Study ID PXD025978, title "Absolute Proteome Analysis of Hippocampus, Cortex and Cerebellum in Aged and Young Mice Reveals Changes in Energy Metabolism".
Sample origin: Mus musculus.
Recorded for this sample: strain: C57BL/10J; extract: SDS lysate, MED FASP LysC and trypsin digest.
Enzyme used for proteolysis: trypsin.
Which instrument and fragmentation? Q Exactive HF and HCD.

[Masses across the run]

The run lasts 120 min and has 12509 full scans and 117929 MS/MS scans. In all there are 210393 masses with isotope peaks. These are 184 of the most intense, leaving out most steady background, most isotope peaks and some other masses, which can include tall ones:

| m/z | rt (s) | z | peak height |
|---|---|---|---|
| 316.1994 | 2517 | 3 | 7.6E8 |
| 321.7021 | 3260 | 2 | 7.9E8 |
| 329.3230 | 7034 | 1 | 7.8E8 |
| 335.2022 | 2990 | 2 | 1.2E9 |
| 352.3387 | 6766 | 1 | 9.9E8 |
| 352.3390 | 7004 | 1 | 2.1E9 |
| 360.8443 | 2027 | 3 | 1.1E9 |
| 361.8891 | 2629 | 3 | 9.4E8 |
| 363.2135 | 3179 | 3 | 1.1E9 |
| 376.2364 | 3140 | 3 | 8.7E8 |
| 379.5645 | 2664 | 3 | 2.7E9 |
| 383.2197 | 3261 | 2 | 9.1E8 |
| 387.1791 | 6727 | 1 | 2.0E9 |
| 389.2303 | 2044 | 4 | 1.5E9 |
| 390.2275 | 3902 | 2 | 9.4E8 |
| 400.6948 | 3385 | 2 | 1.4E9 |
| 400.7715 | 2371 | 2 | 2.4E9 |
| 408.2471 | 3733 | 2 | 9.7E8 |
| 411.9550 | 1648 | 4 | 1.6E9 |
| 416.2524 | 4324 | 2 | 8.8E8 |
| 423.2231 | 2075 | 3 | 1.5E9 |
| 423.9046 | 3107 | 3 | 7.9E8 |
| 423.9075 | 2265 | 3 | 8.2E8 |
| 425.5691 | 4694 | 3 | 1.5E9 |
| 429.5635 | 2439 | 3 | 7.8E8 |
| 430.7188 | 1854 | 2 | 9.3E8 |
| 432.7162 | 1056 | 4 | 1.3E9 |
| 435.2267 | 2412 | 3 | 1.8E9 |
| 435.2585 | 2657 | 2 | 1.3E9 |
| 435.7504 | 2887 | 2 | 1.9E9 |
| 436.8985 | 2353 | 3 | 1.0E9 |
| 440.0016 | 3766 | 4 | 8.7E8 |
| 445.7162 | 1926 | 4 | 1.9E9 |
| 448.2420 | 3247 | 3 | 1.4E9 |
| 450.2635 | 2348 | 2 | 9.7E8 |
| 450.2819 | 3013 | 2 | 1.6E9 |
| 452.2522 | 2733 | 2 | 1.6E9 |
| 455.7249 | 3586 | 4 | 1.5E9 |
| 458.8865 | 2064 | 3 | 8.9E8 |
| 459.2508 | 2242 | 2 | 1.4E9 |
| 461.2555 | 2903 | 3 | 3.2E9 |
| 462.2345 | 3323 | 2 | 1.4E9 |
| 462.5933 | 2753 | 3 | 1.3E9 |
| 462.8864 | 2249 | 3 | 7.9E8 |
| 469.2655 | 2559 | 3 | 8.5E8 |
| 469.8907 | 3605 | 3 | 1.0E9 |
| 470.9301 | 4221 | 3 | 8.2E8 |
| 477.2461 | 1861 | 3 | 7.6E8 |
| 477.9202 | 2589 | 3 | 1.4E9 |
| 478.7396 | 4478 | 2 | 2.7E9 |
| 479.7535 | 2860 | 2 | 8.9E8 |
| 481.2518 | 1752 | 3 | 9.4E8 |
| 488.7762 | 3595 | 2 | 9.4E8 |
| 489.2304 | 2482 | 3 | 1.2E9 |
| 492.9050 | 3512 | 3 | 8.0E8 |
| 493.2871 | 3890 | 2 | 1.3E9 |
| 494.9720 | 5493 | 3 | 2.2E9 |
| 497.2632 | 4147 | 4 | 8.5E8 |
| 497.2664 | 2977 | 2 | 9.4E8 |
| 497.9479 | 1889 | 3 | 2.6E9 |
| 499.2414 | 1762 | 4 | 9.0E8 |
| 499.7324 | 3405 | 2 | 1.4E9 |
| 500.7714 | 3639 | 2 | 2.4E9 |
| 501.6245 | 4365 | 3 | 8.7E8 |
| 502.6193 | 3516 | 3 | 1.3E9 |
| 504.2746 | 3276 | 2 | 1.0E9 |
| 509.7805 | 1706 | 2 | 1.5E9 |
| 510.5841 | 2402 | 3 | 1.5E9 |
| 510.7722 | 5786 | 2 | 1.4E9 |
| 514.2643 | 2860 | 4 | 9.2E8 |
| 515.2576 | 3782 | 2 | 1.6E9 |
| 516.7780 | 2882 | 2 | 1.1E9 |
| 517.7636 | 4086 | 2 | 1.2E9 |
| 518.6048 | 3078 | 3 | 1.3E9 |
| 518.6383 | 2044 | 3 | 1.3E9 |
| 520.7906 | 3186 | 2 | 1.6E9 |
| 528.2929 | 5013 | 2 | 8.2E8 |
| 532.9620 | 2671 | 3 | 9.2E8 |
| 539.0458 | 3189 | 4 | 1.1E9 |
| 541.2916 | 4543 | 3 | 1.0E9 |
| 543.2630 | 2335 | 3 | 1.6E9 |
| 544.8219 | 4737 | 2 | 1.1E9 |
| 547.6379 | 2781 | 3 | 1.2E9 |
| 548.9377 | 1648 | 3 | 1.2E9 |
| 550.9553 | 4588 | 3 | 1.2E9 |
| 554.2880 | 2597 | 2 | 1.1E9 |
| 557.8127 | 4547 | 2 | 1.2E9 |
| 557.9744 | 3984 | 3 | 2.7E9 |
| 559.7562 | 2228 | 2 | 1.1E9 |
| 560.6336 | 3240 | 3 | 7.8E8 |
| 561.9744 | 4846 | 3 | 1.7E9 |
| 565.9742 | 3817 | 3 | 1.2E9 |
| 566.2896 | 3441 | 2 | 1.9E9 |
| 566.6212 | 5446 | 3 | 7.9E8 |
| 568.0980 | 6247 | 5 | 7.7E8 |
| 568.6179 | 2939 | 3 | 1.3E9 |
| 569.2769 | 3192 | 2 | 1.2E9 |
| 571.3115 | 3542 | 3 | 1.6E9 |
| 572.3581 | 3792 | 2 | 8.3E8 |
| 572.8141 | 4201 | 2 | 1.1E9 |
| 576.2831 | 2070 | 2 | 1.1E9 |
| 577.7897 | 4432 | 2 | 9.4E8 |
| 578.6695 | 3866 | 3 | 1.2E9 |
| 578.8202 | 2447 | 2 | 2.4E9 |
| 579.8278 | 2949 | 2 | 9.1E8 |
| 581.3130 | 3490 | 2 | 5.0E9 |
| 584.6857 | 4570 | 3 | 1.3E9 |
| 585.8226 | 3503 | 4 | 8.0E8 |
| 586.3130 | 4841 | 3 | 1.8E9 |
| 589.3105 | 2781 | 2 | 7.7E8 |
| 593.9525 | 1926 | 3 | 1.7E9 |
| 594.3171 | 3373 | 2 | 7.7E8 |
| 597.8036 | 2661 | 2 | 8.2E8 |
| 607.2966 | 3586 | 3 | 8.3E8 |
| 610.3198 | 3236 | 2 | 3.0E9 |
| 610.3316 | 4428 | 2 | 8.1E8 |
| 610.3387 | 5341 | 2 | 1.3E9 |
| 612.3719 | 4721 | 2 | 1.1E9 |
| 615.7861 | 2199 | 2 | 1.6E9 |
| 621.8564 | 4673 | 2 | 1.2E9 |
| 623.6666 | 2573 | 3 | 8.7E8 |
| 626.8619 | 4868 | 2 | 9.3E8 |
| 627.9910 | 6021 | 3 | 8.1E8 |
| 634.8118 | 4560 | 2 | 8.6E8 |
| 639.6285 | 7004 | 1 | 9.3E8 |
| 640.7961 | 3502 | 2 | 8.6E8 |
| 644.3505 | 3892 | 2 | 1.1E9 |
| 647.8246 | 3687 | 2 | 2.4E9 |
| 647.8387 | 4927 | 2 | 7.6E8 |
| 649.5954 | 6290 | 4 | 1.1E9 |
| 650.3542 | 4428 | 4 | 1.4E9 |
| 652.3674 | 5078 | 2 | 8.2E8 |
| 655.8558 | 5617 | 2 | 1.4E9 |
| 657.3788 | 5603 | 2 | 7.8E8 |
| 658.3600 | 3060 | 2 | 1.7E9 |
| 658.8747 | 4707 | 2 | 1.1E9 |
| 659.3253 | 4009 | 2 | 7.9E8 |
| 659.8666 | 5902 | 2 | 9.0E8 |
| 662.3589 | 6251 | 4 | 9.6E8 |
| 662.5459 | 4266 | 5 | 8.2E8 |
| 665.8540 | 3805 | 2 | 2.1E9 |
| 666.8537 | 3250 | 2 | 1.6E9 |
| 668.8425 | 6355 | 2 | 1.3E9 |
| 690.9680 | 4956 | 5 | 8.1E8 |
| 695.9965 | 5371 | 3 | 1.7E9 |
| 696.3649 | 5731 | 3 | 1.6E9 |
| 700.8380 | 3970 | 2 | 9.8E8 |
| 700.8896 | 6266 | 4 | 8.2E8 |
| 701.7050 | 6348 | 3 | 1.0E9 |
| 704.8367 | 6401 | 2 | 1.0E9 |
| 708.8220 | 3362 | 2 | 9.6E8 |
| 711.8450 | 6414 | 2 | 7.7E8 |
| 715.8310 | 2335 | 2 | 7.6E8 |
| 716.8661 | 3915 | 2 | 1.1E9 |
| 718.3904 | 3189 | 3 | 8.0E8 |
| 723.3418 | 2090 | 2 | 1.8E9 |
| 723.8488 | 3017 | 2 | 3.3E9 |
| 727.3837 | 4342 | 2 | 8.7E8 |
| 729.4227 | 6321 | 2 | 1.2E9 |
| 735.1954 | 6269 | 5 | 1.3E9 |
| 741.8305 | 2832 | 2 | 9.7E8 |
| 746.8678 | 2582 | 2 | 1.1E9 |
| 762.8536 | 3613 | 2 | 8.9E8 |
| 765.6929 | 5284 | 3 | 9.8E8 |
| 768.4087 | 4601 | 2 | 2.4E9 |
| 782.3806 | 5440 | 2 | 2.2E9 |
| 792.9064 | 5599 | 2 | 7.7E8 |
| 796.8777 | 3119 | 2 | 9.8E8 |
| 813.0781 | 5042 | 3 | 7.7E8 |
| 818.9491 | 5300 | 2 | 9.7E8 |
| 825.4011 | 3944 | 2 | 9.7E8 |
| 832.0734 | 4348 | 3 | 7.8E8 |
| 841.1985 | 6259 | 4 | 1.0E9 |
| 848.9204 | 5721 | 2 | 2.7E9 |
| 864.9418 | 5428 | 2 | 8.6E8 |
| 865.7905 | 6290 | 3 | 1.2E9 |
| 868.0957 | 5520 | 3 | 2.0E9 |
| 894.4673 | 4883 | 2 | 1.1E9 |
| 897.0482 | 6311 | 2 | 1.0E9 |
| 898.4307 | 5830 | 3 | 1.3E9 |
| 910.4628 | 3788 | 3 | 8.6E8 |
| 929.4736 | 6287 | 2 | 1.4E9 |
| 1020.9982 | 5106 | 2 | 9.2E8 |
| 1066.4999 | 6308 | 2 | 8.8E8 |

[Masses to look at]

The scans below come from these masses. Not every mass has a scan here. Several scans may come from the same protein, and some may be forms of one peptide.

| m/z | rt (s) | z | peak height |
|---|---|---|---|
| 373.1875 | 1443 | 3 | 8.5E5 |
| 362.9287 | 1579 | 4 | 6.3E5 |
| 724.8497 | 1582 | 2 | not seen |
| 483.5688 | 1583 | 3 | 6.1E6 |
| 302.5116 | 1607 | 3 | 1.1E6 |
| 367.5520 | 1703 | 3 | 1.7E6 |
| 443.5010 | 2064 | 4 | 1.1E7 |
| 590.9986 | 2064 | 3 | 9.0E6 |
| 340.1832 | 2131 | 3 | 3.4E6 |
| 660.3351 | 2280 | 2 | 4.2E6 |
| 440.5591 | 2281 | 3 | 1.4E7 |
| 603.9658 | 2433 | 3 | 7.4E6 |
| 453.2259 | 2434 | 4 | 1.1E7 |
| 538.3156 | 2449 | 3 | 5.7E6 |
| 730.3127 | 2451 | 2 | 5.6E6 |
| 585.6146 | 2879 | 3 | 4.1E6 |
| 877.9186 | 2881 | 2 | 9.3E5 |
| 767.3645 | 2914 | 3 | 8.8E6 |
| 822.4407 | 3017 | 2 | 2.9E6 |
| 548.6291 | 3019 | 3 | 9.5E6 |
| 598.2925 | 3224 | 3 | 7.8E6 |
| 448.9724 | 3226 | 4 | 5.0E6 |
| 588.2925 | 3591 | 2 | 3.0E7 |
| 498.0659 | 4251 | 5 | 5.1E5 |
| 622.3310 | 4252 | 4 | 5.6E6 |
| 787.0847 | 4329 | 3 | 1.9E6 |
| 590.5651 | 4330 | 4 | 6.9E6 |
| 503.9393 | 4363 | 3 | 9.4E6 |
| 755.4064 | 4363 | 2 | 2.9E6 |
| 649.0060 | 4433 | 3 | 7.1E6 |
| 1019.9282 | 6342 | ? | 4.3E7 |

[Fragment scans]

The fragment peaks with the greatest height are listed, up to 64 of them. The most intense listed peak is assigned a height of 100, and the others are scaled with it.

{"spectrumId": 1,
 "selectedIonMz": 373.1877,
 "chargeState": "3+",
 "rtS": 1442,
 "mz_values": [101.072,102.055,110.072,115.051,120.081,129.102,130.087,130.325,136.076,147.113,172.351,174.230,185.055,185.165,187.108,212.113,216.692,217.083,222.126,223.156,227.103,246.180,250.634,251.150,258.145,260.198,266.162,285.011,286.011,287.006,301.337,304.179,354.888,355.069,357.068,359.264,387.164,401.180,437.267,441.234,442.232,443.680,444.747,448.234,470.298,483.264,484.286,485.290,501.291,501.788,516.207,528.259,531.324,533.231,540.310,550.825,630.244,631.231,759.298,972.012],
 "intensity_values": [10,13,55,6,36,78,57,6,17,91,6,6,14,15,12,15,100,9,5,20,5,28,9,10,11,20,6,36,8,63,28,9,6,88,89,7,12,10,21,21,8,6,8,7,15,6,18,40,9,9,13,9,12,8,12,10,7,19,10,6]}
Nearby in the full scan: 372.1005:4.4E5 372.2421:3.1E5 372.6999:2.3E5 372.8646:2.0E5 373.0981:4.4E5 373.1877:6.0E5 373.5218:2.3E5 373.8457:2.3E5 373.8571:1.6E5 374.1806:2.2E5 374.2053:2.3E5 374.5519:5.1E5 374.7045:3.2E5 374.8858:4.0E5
Call: DDREDQLVK (0.99)
Annotated peaks: y1 147.11; y1-H2O 129.10; y1-NH3 130.09; y2 246.18; b5 631.23; y4-NH3 470.30; Imm-E 102.06; b4 516.21; b3 387.16; b6 759.30; Imm-Q 101.07; y3 359.26

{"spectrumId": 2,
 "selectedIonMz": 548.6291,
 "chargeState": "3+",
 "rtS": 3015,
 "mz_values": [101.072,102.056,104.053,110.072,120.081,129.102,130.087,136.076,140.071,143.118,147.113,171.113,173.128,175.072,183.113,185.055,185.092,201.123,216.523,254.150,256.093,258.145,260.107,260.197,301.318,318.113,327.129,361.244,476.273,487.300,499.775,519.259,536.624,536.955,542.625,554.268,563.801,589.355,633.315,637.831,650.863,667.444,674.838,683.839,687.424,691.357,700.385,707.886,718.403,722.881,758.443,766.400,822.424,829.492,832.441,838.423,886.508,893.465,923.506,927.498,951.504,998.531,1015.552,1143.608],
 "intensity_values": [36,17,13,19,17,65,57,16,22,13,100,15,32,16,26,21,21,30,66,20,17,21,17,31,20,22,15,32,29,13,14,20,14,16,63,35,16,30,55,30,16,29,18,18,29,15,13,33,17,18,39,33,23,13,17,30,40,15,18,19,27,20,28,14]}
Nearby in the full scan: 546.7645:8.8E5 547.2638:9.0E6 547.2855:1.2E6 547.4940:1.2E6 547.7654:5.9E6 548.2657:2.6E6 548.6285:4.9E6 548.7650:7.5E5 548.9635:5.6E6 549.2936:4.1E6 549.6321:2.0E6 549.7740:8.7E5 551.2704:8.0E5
Call: QTNARLQNELDTLK (0.99)
Annotated peaks: y1 147.11; y1-H2O 129.10; p-H2O^3 542.63; y1-NH3 130.09; b11-H2O^2 633.32; a1 101.07; b5-NH3 554.27; y12^2 707.89; y3 361.24; y2 260.20; y5 589.36; y4 476.27; b9-H2O^2 519.26; b12-H2O^2 683.84; y6 718.40; y7 832.44; Imm-E 102.06; y11^2 650.86; b3-NH3 327.13; y6-H2O 700.39

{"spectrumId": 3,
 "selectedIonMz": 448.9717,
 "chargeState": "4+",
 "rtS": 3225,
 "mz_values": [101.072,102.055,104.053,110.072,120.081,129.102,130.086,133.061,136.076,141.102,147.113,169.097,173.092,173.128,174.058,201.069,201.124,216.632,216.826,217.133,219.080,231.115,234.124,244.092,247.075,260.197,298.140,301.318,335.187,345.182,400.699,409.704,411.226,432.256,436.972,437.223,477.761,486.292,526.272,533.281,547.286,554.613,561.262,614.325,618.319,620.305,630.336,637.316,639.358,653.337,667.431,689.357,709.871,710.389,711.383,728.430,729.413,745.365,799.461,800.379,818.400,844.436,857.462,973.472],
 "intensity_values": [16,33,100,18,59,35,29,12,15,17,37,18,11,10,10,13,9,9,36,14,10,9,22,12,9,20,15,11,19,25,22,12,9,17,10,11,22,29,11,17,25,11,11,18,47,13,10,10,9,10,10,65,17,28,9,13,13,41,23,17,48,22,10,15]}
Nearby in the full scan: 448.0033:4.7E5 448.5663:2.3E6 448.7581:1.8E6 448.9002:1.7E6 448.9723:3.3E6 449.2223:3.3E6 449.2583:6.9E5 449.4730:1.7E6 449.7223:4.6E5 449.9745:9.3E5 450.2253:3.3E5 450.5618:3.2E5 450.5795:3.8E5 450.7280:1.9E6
Call: MDQLRTMVEAADREK (0.99)
Annotated peaks: Imm-M 104.05; y6 689.36; y7 818.40; y5 618.32; b6 745.37; y1 147.11; y1-H2O 129.10; Imm-E 102.06; y1-NH3 130.09; y6^2 345.18; y4 547.29; y7-H2O^2 400.70; y3 432.26; y12^2 709.87; Imm-Q 101.07; y7^2 409.70; internal DQ 244.09; y14^3 554.61; a2 219.08; y11^2 653.34; internal MV 231.12; y3^2 216.63; b2 247.08
Probable co-eluting peptide: NFQPFALNHQK, 3+, precursor 448.57. Ions: y4 526.27; y5 639.36; y6 710.39; y7 857.46

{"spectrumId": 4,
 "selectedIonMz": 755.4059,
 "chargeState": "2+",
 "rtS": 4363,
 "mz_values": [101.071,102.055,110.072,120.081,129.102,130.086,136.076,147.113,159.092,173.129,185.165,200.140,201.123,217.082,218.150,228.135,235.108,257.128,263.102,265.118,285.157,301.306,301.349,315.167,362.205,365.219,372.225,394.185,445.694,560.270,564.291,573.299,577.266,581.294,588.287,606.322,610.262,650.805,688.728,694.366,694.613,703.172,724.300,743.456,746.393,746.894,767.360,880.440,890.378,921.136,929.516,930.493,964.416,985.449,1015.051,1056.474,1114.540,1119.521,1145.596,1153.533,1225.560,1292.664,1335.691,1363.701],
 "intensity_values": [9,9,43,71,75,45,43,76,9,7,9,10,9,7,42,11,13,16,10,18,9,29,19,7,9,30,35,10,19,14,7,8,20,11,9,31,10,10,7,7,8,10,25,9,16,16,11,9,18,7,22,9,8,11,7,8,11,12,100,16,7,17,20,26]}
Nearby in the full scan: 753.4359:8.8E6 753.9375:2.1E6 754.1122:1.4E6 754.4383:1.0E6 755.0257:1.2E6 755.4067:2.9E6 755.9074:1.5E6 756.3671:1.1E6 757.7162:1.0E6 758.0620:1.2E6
Call: AGVVRFLGETDFAK (0.99)
Annotated peaks: b11 1145.60; y1 147.11; y1-H2O 129.10; Imm-F 120.08; y1-NH3 130.09; y2 218.15; y3 365.22; b13 1363.70; b9 929.52; b12 1292.66; p-NH3^2 746.89; internal DF-CO 235.11; b3 228.14; y5 581.29; y7 767.36; a3 200.14; internal DF 263.10; Imm-E 102.06; a2 101.07; b7 743.46; y2-NH3 201.12; y8 880.44; b11^2 573.30; internal TD 217.08; b11-H2O^2 564.29

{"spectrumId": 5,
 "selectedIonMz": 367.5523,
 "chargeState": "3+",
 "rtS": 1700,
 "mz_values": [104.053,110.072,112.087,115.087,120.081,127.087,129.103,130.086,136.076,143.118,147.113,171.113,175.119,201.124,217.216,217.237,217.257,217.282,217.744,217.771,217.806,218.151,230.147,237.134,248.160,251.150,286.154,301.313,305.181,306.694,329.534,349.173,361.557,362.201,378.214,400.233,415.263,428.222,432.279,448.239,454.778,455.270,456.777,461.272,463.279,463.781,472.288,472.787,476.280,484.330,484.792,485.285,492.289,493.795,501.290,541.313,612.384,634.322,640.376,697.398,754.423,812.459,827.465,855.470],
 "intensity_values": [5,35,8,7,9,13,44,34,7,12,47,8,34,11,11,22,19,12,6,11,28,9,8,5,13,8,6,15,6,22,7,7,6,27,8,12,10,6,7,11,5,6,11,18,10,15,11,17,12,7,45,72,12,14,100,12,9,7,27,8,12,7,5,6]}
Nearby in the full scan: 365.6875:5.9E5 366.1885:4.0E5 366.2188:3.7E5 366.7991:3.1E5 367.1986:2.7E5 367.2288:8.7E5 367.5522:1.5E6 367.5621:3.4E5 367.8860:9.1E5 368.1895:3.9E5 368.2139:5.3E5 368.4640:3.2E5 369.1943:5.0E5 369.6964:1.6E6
Call: VGDRVLVGGTK (0.99)
Annotated peaks: y10^2 501.29; y1 147.11; a2 129.10; y1-NH3 130.09; b6 640.38; y4 362.20; y5 461.27; y2 248.16; a4 400.23; y10-H2O^2 492.29; y8^2 415.26; a6 612.38; y2-H2O 230.15; Imm-R-NH3 112.09; b4 428.22; y3 305.18

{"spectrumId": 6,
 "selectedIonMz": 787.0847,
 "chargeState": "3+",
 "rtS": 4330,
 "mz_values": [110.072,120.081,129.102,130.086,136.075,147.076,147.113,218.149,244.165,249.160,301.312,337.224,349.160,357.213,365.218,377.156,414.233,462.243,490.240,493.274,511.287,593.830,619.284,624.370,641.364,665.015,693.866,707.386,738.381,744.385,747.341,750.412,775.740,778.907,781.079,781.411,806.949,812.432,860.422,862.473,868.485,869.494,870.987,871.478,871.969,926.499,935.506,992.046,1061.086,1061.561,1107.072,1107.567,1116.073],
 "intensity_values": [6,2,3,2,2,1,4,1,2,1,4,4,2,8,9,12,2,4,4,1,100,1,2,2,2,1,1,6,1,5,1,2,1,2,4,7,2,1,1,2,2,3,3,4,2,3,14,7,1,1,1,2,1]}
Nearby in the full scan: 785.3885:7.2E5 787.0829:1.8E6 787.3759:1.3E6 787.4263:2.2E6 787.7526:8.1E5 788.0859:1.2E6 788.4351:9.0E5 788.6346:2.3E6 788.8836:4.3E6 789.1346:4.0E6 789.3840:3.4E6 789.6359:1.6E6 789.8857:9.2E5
Call: [Gln->pyro-Glu]-QQHIEQLLAERDLERAEVAK (0.90)
Annotated peaks: y16^2 935.51; b3 377.16; y17^2 992.05; p-NH3^3 781.41; Imm-H 110.07; y18^3 707.39; b4 490.24; y1 147.11; a4 462.24; p-H2O^3 781.08; y15^2 870.99; y1-H2O 129.10; y16-H2O^2 926.50; b19^2+i 1107.57; y1-NH3 130.09; a3 349.16; y15-NH3^2 862.47; y13^2 750.41; y14^2 806.95; b5 619.28; y12^2 693.87; y2 218.15; b6 747.34; b7 860.42; y10^2 593.83; b19^2 1107.07

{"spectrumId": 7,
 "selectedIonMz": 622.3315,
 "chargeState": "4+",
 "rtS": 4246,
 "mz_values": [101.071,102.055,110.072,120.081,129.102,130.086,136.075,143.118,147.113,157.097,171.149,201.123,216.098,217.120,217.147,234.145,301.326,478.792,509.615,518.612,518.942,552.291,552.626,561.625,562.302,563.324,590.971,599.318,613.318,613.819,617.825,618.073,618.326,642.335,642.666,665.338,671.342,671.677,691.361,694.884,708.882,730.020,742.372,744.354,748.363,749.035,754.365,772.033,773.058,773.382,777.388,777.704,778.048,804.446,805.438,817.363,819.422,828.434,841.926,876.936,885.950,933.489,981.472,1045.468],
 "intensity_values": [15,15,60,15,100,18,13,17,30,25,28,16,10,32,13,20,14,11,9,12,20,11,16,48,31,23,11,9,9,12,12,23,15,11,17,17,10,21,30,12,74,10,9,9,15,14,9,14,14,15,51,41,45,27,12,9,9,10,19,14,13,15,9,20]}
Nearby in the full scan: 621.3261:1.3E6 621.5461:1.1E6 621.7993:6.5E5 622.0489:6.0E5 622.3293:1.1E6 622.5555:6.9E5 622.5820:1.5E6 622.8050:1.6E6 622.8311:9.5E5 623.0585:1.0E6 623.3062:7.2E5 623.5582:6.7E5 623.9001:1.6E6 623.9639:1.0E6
Call: TQIERLRLDYQHEIESLQSK (0.90)
Annotated peaks: y1-H2O 129.10; b11^2 708.88; Imm-H 110.07; b13^3 561.63; y2-NH3 217.12; y6 691.36; y1 147.11; y7 804.45; p-NH3^4 618.07; b9^2 563.32; b16^3+i 671.68; y2 234.15; b12^3+i 518.94; b13^2 841.93; y1-NH3 130.09; b15^3+i 642.67; Imm-E 102.06; y8 933.49; Imm-Q 101.07; p-NH3^4+i 618.33; Imm-Y 136.08; p-H2O^4 617.83; b12^3 518.61; b15^3 642.34; b16^3 671.34; b14^3 599.32

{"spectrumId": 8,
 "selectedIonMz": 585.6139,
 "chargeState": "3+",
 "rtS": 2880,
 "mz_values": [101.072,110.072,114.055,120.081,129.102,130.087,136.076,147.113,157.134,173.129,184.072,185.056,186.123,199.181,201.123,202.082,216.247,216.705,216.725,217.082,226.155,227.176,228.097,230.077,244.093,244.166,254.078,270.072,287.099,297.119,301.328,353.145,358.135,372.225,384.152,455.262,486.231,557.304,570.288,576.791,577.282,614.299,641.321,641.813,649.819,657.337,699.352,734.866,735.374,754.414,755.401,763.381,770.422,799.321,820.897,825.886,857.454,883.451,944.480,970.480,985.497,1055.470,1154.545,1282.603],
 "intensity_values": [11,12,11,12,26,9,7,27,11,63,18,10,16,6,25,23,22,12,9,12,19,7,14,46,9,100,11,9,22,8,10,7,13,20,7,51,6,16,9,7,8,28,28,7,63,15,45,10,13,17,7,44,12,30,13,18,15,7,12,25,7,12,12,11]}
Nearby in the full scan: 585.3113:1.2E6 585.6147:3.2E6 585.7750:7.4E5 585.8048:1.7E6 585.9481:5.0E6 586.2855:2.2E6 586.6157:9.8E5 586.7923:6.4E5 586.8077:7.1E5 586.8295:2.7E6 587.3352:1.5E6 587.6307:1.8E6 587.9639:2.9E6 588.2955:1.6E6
Call: NDGAVAGTRYFQCQPK (0.99)
Annotated peaks: y2 244.17; y11^2 649.82; b2 230.08; y12^2 699.35; y14^2 763.38; y10^2 614.30; y1 147.11; y1-H2O 129.10; a2 202.08; b3 287.10; y3 372.23; y2-H2O 226.16; b4 358.14; y15^2 820.90; y13^2+i 735.37; Imm-F 120.08; Imm-Q 101.07; y13^2 734.87; y1-NH3 130.09; internal DGA 244.09; b3-NH3 270.07; y9-NH3^2 577.28; Imm-Y 136.08; y9-H2O^2 576.79

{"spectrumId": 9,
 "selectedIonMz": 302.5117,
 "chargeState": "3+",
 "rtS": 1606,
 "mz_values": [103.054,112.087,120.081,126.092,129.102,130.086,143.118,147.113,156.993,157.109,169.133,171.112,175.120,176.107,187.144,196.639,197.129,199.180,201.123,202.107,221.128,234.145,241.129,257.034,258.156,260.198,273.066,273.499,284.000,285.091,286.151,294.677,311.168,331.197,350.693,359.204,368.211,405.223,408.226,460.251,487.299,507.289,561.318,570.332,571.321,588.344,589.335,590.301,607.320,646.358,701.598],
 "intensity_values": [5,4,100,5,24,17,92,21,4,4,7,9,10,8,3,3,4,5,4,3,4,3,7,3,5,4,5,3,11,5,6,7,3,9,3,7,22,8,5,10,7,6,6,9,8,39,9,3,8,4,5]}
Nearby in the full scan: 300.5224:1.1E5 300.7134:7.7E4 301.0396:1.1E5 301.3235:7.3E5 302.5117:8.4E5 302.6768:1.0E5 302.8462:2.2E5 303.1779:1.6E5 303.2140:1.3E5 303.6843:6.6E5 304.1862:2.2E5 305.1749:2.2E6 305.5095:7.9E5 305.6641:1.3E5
Call: GIFTRPSK (0.99)
Annotated peaks: Imm-F 120.08; a2 143.12; y5 588.34; y1-H2O 129.10; y6^2 368.21; y1 147.11; y1-NH3 130.09; b2 171.11; y5-H2O 570.33; y3 331.20; y5-NH3 571.32; internal FTR 405.22; y4 487.30; y6-H2O^2 359.20; y5^2 294.68; internal TR 258.16; Imm-R-NH3 112.09; y2 234.15

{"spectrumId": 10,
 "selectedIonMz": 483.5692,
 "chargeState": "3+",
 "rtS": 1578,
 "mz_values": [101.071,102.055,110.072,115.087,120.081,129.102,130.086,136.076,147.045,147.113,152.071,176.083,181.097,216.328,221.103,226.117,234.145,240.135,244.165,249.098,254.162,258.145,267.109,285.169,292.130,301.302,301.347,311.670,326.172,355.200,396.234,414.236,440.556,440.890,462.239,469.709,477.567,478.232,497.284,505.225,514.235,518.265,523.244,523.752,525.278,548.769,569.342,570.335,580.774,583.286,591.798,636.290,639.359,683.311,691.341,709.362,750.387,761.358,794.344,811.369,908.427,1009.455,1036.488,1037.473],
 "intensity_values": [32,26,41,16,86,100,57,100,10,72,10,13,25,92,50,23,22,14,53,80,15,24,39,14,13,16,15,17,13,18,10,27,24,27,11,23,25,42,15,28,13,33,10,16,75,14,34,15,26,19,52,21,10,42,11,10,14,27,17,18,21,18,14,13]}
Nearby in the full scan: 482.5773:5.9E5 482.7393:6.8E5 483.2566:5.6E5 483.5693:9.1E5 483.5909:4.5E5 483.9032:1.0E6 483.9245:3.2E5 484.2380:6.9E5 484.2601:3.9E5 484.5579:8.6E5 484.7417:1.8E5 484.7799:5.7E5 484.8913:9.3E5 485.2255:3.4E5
Call: EHFGAREEAFQK (0.90)
Annotated peaks: y1-H2O 129.10; Imm-F 120.08; b2-H2O 249.10; y1 147.11; y1-NH3 130.09; y10^2 591.80; Imm-H 110.07; b2 267.11; y9^2 518.27; Imm-Q 101.07; b9-H2O^2 505.23; y11^3+i 440.89; a1 102.06; p-H2O^3 477.57; y2-NH3 258.15; y11^3 440.56; b8-H2O^2 469.71; y10-NH3^2 583.29; b9-H2O 1009.46; internal GAR 285.17; b9^2 514.24

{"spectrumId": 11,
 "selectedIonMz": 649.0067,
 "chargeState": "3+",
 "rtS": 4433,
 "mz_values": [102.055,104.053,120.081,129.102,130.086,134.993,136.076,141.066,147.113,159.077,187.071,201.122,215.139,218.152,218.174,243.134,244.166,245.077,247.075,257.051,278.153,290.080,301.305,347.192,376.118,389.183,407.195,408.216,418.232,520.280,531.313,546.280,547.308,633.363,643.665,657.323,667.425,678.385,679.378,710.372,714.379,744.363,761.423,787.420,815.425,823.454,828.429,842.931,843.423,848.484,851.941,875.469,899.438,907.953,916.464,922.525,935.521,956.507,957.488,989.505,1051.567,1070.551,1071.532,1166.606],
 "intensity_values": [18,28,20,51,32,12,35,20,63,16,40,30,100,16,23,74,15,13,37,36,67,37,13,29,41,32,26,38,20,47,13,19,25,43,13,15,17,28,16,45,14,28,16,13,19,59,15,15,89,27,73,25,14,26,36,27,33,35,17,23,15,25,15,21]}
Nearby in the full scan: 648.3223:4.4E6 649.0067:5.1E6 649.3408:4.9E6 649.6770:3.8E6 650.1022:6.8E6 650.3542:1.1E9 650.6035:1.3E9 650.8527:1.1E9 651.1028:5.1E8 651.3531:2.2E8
Call: LEEERSVLNNQLLEMK (0.99)
Annotated peaks: a2 215.14; b7 843.42; b2 243.13; y14^2 851.94; y2 278.15; y1 147.11; y1-H2O 129.10; y4 520.28; y5 633.36; y15^2 916.46; b8 956.51; y3-H2O 389.18; y1-NH3 130.09; b6 744.36; Imm-M 104.05; y3 407.20; y15-NH3^2 907.95; b9 1070.55; y7 875.47; y8 989.51; a7 815.43; Imm-E 102.06; y6 761.42; b5 657.32; y14-H2O^2 842.93; y12-NH3^2 714.38; y13^2 787.42

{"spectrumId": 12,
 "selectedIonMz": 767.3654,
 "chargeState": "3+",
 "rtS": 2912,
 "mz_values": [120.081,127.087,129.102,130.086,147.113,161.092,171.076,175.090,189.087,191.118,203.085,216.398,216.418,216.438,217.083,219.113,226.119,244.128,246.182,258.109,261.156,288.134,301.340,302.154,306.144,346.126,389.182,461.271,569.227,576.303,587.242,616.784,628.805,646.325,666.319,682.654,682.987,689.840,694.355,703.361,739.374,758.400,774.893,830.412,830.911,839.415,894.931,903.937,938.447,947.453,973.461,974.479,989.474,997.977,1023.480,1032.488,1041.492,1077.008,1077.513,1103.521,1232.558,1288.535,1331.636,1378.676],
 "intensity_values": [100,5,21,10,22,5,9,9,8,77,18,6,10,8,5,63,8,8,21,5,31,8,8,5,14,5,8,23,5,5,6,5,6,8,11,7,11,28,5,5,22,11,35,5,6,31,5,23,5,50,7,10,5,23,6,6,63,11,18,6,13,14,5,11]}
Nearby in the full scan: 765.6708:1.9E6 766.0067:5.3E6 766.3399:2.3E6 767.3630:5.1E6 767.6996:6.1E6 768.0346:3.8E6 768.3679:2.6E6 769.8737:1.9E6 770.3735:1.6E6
Call: FASTSEEAVSAQTRMQDTVNK (0.99)
Annotated peaks: Imm-F 120.08; a2 191.12; y19^2 1041.49; b2 219.11; y17^2 947.45; y14^2 774.89; y15^2 839.42; y2 261.16; y12^2 689.84; y18^2 997.98; y4 461.27; y16^2 903.94; y1 147.11; y13^2 739.37; y1-H2O 129.10; y20^2+i 1077.51; b3 306.14; y20^2 1077.01; y12 1378.68; y1-NH3 130.09; y8-NH3 974.48; internal ST-H2O 171.08; b3-H2O 288.13; b4-H2O 389.18; internal ST 189.09; y2-NH3 244.13; y11^2 646.33; y19-H2O^2 1032.49; y15-H2O^2+i 830.91; internal ST-CO 161.09; y16-H2O^2 894.93; y5 576.30; internal SE 217.08; y17-H2O^2 938.45; internal SEE 346.13; y15-H2O^2 830.41

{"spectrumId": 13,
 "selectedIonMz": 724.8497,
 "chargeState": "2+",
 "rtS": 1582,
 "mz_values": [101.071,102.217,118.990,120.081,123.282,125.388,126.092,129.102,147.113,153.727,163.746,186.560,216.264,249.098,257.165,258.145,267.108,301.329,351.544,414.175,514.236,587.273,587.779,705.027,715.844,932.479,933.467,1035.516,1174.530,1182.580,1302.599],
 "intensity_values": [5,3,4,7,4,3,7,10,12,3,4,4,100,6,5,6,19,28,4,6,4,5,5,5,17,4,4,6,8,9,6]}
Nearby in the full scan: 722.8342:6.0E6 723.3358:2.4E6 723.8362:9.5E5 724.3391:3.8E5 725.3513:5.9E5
Same neutral mass as scan 10, in a different charge state and at about the same time. The peaks in common include that scan's b2, b9^2 and y1.
Call: EHFGAREEAFQK (0.90)
Annotated peaks: b2 267.11; p-H2O^2 715.84; y1 147.11; y1-H2O 129.10; y10 1182.58; b10 1174.53; Imm-F 120.08; b11 1302.60; b2-H2O 249.10; y9 1035.52; y2-NH3 258.15; b3 414.18; Imm-Q 101.07; b9^2 514.24

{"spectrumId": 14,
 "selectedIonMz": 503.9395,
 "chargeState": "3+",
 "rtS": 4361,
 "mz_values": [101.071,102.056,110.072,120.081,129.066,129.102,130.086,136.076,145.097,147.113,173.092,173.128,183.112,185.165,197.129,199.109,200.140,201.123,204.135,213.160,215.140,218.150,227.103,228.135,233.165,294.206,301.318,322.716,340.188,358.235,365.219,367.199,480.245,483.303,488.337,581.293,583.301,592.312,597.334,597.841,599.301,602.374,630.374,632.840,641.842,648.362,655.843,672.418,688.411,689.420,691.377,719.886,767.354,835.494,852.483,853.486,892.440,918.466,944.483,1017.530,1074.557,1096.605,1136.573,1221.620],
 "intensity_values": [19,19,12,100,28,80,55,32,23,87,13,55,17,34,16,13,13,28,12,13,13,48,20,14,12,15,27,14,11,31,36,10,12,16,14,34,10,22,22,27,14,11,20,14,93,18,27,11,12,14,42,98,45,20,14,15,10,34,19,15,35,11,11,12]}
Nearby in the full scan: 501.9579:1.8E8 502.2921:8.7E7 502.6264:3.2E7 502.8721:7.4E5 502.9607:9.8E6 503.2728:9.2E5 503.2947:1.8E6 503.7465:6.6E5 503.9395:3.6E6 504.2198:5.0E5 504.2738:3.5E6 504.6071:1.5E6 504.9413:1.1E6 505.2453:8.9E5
Same neutral mass as scan 4, in a different charge state and at about the same time. Recurring here: scan 4's b3, y1, y2, y3, y5 and y7.
Call: AGVVRFLGETDFAK (0.99)
Annotated peaks: Imm-F 120.08; y13^2 719.89; y11^2 641.84; y1 147.11; y1-H2O 129.10; y1-NH3 130.09; y2 218.15; y7 767.35; y12^2 691.38; y3 365.22; y5 581.29; y2-NH3 201.12; b2 129.07; y10^2 592.31; b6 630.37; Imm-E 102.06; a2 101.07; y3^2 183.11; b5 483.30; y11-H2O^2 632.84; b3 228.14; a3 200.14; y4 480.25; a6 602.37; y10-H2O^2 583.30

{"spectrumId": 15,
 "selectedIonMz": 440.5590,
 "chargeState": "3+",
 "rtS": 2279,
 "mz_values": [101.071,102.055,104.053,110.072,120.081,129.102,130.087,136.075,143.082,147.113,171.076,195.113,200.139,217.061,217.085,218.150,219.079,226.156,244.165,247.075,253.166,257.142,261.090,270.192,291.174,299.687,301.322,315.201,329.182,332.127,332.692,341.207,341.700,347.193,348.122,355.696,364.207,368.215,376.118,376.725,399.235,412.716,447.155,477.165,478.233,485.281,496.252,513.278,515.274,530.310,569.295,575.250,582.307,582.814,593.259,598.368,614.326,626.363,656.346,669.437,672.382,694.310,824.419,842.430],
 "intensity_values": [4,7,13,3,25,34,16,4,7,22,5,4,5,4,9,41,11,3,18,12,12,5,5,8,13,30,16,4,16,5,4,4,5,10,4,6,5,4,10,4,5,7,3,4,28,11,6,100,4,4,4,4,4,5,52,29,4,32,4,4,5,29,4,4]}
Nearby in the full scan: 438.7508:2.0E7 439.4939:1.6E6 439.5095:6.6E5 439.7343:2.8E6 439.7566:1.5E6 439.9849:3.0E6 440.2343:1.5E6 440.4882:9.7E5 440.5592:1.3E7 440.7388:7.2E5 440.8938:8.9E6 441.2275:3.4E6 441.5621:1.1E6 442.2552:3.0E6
Call: LRENLTDMEAK (0.99)
Annotated peaks: b4 513.28; y5 593.26; y2 218.15; y1-H2O 129.10; b5 626.36; a5 598.37; y6 694.31; y4 478.23; y1 147.11; y1-NH3 130.09; y3-H2O 329.18; Imm-M 104.05; internal DM 247.08; b2-NH3 253.17; internal DM-CO 219.08; a4 485.28; internal DME 376.12; y3 347.19; b2 270.19; b7-H2O^2 412.72; Imm-E 102.06; b6-NH3^2 355.70; b4-NH3 496.25; y2-H2O 200.14; internal ME 261.09; b3 399.24; b6^2 364.21; internal MEA 332.13; b4^2 257.14; internal TDM 348.12; b7 842.43; b7-H2O 824.42; internal TDME 477.17; y5-H2O 575.25; internal DMEA 447.16

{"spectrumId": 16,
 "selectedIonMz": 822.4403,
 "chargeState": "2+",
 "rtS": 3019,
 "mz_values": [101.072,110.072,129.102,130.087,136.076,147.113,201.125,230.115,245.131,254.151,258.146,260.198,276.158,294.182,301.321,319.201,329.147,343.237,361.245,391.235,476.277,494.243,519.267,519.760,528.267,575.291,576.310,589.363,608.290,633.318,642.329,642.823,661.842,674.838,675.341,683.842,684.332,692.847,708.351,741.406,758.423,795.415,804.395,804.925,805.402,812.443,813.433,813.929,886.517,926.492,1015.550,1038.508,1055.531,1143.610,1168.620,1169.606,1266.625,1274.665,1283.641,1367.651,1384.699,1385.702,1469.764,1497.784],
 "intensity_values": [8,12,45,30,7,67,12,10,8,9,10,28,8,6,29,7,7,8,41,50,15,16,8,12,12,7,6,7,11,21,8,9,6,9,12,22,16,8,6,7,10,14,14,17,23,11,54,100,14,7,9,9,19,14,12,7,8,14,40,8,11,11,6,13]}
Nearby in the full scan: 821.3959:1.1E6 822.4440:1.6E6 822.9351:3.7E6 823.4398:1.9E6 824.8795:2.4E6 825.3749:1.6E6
The same neutral mass as scan 2, at another charge and at about the same time. Shared peaks include that scan's y1, y2, y3, y4 and y5.
Call: QTNARLQNELDTLK (0.99)
Annotated peaks: p-NH3^2 813.93; y1 147.11; p-H2O^2 813.43; y1-H2O 129.10; y3 361.25; b11 1283.64; y1-NH3 130.09; y2 260.20; b12-H2O^2 683.84; b11-H2O^2 633.32; b9 1055.53; b12-NH3^2 684.33; y4 476.28; b7-NH3 795.42; b13 1497.78; b9^2 528.27; b10 1168.62; b9-NH3^2 519.76; b12+i 1385.70; b7 812.44; b12 1384.70; y13^2 758.42; b2 230.12; b9-NH3 1038.51; y3-H2O 343.24; a1 101.07; b11-NH3 1266.63; b12^2 692.85; b11^2 642.33; b12-NH3 1367.65; b9-H2O^2 519.27; b8 926.49; y5 589.36

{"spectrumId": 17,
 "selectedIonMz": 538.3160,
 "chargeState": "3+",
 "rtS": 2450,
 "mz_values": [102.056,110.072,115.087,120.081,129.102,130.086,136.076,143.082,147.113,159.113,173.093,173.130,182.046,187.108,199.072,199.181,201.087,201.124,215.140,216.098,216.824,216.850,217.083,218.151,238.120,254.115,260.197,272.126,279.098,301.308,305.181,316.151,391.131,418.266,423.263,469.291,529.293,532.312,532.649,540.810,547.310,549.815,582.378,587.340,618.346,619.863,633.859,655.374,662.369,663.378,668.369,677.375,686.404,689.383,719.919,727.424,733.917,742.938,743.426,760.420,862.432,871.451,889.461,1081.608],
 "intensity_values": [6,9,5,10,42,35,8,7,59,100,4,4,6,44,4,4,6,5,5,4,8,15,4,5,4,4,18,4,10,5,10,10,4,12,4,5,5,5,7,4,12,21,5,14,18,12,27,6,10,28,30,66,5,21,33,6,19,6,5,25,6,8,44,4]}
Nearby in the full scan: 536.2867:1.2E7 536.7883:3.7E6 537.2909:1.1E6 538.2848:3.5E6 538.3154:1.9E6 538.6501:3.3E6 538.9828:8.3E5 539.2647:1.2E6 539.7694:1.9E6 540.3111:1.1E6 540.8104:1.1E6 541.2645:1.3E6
Call: AAAVRRVMAATPASLK (0.90)
Annotated peaks: b14^2 677.38; y1 147.11; y1-H2O 129.10; y1-NH3 130.09; b14-H2O^2 668.37; b13^2 633.86; b11^2 549.82; b15^2 733.92; y2 260.20; y4 418.27; p-H2O^3+i 532.65; b2 143.08; y14-NH3^2 727.42; a2 115.09; p-H2O^3 532.31; b5 469.29; y4-NH3^2 201.12; b11-H2O^2 540.81
Probable co-eluting peptide: SVEAAAELSAK, 2+, precursor 538.29. Ions: b2 187.11; y2 218.15; y3 305.18; b3 316.15; y5 547.31; y6 618.35; y7 689.38; y8 760.42; y9 889.46

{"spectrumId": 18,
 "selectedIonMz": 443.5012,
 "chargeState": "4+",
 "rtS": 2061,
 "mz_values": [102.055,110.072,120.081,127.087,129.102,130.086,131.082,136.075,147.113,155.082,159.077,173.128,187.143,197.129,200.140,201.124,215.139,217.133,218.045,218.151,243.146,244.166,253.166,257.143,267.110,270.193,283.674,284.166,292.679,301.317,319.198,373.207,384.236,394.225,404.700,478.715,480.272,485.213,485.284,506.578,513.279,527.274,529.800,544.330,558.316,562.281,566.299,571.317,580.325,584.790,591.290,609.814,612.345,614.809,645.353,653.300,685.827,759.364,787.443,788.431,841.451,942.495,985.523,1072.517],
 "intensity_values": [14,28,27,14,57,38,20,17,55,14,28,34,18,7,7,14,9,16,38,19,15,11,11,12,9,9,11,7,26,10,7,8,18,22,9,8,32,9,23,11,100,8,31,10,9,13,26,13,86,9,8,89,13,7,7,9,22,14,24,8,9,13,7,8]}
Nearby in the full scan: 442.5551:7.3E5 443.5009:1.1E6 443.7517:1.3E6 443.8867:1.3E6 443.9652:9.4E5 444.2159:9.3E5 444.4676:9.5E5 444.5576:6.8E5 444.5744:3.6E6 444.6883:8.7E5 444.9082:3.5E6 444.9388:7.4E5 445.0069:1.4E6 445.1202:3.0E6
Call: LRNEVTVLRGENATAK (0.99)
Annotated peaks: b4 513.28; y11^2 580.33; y1-H2O 129.10; y1 147.11; y1-NH3 130.09; y9^2 480.27; y10^2 529.80; a4 485.28; y2 218.15; b3 384.24; y2-NH3 201.12; Imm-E 102.06; b2-NH3^2 127.09; b5 612.35; y11-H2O^2 571.32; y9-NH3 942.50; b4^2 257.14; b2-NH3 253.17; b2 270.19; y4-NH3 373.21; y3 319.20; y2-H2O 200.14

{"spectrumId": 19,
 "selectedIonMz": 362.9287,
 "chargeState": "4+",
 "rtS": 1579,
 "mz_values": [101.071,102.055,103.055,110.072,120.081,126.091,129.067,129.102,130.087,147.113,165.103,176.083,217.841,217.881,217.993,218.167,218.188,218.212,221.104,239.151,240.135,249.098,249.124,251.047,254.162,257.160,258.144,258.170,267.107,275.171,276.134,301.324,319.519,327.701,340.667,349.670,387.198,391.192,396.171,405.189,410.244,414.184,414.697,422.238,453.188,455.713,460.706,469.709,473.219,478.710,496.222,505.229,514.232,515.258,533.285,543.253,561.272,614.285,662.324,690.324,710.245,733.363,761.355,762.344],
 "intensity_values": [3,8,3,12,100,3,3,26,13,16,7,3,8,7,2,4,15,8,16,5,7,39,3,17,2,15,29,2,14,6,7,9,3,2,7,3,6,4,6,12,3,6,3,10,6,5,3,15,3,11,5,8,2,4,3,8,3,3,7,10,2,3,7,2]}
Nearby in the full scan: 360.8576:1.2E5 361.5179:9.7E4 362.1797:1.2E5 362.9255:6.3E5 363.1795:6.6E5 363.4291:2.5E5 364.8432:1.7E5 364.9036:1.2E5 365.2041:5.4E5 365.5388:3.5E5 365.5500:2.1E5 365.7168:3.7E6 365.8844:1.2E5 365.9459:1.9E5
The same neutral mass as scan 10, at another charge and at about the same time. Recurring here: scan 10's b2, b9^2 and y1.
Call: EHFGAREEAFQK (0.99)
Annotated peaks: Imm-F 120.08; b2-H2O 249.10; y2-NH3 258.14; y1-H2O 129.10; y1 147.11; y2-H2O 257.16; b8-H2O^2 469.71; b2 267.11; y1-NH3 130.09; Imm-H 110.07; b7-H2O^2 405.19; b8^2 478.71; y3 422.24; b9-H2O^2 505.23; a1 102.06; internal FQ 276.13; b6-H2O^2 340.67; b4-H2O 453.19; b3-H2O 396.17; y2 275.17; internal GA 129.07; Imm-Q 101.07; b6^2 349.67; b9^2 514.23

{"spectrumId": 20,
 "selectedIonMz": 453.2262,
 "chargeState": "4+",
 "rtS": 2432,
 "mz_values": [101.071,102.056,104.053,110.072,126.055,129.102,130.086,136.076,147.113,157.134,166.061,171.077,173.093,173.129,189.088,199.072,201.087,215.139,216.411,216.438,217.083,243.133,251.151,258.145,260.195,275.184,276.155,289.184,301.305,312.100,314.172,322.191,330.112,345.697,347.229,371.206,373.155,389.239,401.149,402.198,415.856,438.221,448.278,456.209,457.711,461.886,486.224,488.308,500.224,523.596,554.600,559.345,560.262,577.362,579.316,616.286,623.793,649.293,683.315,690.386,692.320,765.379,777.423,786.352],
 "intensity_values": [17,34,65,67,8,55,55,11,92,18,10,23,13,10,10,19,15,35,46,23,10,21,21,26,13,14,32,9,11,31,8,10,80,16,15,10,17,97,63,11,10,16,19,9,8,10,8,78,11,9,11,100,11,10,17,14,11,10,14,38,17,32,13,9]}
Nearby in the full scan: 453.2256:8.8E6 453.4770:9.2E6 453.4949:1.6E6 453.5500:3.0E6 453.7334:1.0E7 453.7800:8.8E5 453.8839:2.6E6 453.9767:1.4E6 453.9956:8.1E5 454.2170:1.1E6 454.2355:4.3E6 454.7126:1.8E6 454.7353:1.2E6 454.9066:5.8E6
Call: LEAIHTDHQGEMTSLK (0.99)
Annotated peaks: y1 147.11; Imm-H 110.07; Imm-M 104.05; y1-H2O 129.10; y1-NH3 130.09; a2 215.14; Imm-E 102.06; y7 765.38; b2 243.13; y4 448.28; y5 579.32; y12^2 692.32; Imm-Q 101.07; y8-H2O^2 438.22; y3 347.23; y12-H2O^2 683.32; b11^2 616.29; y2 260.20; y11^2 623.79; y12^3 461.89; b3 314.17

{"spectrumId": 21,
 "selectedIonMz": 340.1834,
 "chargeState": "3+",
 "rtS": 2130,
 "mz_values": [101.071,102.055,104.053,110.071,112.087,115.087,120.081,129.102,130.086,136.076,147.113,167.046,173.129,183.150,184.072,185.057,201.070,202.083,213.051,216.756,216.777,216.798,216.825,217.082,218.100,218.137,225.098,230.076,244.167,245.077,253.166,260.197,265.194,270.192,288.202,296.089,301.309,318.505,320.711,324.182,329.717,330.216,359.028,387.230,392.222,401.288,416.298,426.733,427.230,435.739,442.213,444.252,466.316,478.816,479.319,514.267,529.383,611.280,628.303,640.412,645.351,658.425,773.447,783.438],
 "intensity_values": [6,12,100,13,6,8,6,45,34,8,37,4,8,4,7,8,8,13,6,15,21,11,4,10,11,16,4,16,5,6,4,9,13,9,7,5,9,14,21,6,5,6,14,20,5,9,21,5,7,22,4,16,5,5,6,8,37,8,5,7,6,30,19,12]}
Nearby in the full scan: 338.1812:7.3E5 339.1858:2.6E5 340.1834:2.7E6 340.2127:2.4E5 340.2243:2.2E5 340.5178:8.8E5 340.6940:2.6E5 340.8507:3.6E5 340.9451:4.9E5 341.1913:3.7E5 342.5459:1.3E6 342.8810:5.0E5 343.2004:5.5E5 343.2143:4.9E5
Call: MNDELRLK (0.99)
Annotated peaks: Imm-M 104.05; y1-H2O 129.10; y1 147.11; y4 529.38; y1-NH3 130.09; y5 658.43; y7-NH3^2 435.74; y5-H2O^2 320.71; y3 416.30; y6^2 387.23; y6 773.45; y7^2 444.25; internal ND 230.08; y4^2 265.19; internal ND-CO 202.08; Imm-E 102.06; internal DE-CO 217.08; y2 260.20; internal LR 270.19; y5-H2O 640.41; Imm-R-NH3 112.09; internal DE 245.08; y5^2 329.72

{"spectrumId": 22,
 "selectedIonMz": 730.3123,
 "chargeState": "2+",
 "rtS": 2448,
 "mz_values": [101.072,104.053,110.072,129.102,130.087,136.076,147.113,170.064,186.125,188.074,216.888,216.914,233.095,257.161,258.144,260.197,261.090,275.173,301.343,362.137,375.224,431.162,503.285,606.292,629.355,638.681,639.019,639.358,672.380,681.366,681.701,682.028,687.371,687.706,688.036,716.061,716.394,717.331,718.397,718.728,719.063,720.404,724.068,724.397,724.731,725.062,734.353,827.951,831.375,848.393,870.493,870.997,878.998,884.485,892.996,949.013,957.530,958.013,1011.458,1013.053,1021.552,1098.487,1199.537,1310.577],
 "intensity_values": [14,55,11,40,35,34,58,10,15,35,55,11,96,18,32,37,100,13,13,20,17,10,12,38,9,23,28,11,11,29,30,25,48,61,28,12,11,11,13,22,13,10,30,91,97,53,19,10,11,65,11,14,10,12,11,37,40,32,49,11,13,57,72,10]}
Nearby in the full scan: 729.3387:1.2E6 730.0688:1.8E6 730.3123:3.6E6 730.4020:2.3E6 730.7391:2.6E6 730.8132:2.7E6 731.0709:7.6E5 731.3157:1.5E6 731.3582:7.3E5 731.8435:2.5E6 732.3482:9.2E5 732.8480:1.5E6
Call: METSYNQCQDLK (0.99)
Annotated peaks: b2 261.09; a2 233.10; y10 1199.54; y7 848.39; y1 147.11; y9 1098.49; Imm-M 104.05; y8 1011.46; y1-H2O 129.10; y5 606.29; y2 260.20; y1-NH3 130.09; Imm-Y 136.08; b3 362.14; y6 734.35; y3 375.22; Imm-Q 101.07; y4 503.29; y6-NH3 717.33; y7-NH3 831.38; b4-H2O 431.16; y11-H2O 1310.58

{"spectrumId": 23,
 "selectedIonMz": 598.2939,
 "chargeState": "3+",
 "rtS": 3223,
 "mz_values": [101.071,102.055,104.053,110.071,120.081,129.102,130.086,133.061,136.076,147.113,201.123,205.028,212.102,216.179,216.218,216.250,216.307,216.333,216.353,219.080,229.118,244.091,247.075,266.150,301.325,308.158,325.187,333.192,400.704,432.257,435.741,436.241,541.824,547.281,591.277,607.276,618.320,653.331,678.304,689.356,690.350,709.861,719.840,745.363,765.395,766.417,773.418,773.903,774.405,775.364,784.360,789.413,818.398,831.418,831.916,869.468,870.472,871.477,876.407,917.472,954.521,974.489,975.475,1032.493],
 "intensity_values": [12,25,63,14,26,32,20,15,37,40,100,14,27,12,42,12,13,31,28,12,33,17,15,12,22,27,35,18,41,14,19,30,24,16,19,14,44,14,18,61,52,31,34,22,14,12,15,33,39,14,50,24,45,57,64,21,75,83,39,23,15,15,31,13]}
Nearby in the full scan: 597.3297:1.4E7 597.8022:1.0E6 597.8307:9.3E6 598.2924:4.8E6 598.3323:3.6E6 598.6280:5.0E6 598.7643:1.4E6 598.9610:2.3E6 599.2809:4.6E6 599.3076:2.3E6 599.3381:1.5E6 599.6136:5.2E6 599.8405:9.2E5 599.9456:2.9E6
Same neutral mass as scan 3, in a different charge state and at about the same time. Shared peaks include that scan's b6, y1, y3, y4, y5, y6, y7 and y11^2.
Call: MDQLRTMVEAADREK (0.99)
Annotated peaks: y14^2+i 831.92; Imm-M 104.05; y6 689.36; y14^2 831.42; y7 818.40; y5 618.32; y1 147.11; y13^2+i 774.41; b7 876.41; y13^2 773.90; y1-H2O 129.10; b8 975.48; Imm-E 102.06; y8 917.47; b6 745.36; y1-NH3 130.09; y4 547.28; b2 247.08; y13-NH3^2 765.40; y3 432.26; y11^2 653.33; Imm-Q 101.07; a2 219.08

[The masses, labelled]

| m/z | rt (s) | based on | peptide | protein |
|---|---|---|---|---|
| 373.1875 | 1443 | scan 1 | DDREDQLVK | Clip1 |
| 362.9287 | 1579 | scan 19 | EHFGAREEAFQK | Clip1 |
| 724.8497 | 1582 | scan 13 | EHFGAREEAFQK | Clip1 |
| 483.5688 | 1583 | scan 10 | EHFGAREEAFQK | Clip1 |
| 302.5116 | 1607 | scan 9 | GIFTRPSK | Clip1 (or a close relative) |
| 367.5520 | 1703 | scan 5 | VGDRVLVGGTK | Clip1 |
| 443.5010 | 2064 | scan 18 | LRNEVTVLRGENATAK | Clip1 |
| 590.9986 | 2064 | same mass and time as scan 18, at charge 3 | LRNEVTVLRGENATAK | Clip1 |
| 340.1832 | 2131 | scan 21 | MNDELRLK | Clip1 |
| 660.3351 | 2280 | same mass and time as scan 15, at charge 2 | LRENLTDMEAK | Clip1 |
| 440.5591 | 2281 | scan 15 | LRENLTDMEAK | Clip1 |
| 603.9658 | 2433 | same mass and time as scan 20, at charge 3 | LEAIHTDHQGEMTSLK | Clip1 |
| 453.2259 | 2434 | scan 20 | LEAIHTDHQGEMTSLK | Clip1 |
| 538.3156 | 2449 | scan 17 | AAAVRRVMAATPASLK | Clip1 |
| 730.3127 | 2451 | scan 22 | METSYNQCQDLK | Clip1 |
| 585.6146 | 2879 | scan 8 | NDGAVAGTRYFQCQPK | Clip1 |
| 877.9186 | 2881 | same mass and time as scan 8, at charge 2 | NDGAVAGTRYFQCQPK | Clip1 |
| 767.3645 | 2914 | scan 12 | FASTSEEAVSAQTRMQDTVNK | Clip1 |
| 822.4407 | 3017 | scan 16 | QTNARLQNELDTLK | Clip1 |
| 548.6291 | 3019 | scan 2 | QTNARLQNELDTLK | Clip1 |
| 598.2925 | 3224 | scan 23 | MDQLRTMVEAADREK | Clip1 |
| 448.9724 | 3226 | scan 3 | MDQLRTMVEAADREK | Clip1 |
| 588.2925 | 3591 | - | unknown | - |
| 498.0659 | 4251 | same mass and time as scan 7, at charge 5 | TQIERLRLDYQHEIESLQSK | Clip1 |
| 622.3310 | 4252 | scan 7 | TQIERLRLDYQHEIESLQSK | Clip1 |
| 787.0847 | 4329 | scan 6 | [Gln->pyro-Glu]-QQHIEQLLAERDLERAEVAK | Clip1 (or a close relative) |
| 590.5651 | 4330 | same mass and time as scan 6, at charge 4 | [Gln->pyro-Glu]-QQHIEQLLAERDLERAEVAK | Clip1 (or a close relative) |
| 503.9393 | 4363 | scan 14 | AGVVRFLGETDFAK | Clip1 |
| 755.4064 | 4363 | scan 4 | AGVVRFLGETDFAK | Clip1 |
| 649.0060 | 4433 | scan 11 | LEEERSVLNNQLLEMK | Clip1 |
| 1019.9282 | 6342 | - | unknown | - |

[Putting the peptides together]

- Scans 1, 2, 3, 4, 5, 6, 7, 8, 9, 10, 11, 12, 13, 14, 15, 16, 17, 18, 19, 20, 21, 22 and 23: 18 peptides of CAP-Gly domain-containing linker protein 1 (Clip1, Q922J3). These scans cover residues 116-123, 213-237, 252-267, 292-307, 360-379, 409-423, 512-539, 614-633, 813-833, 851-861, 866-874, 900-907, 968-979, 1067-1080, 1152-1167 and 1205-1220 of its 1391 residues. 2 of the peptides could also come from a close relative.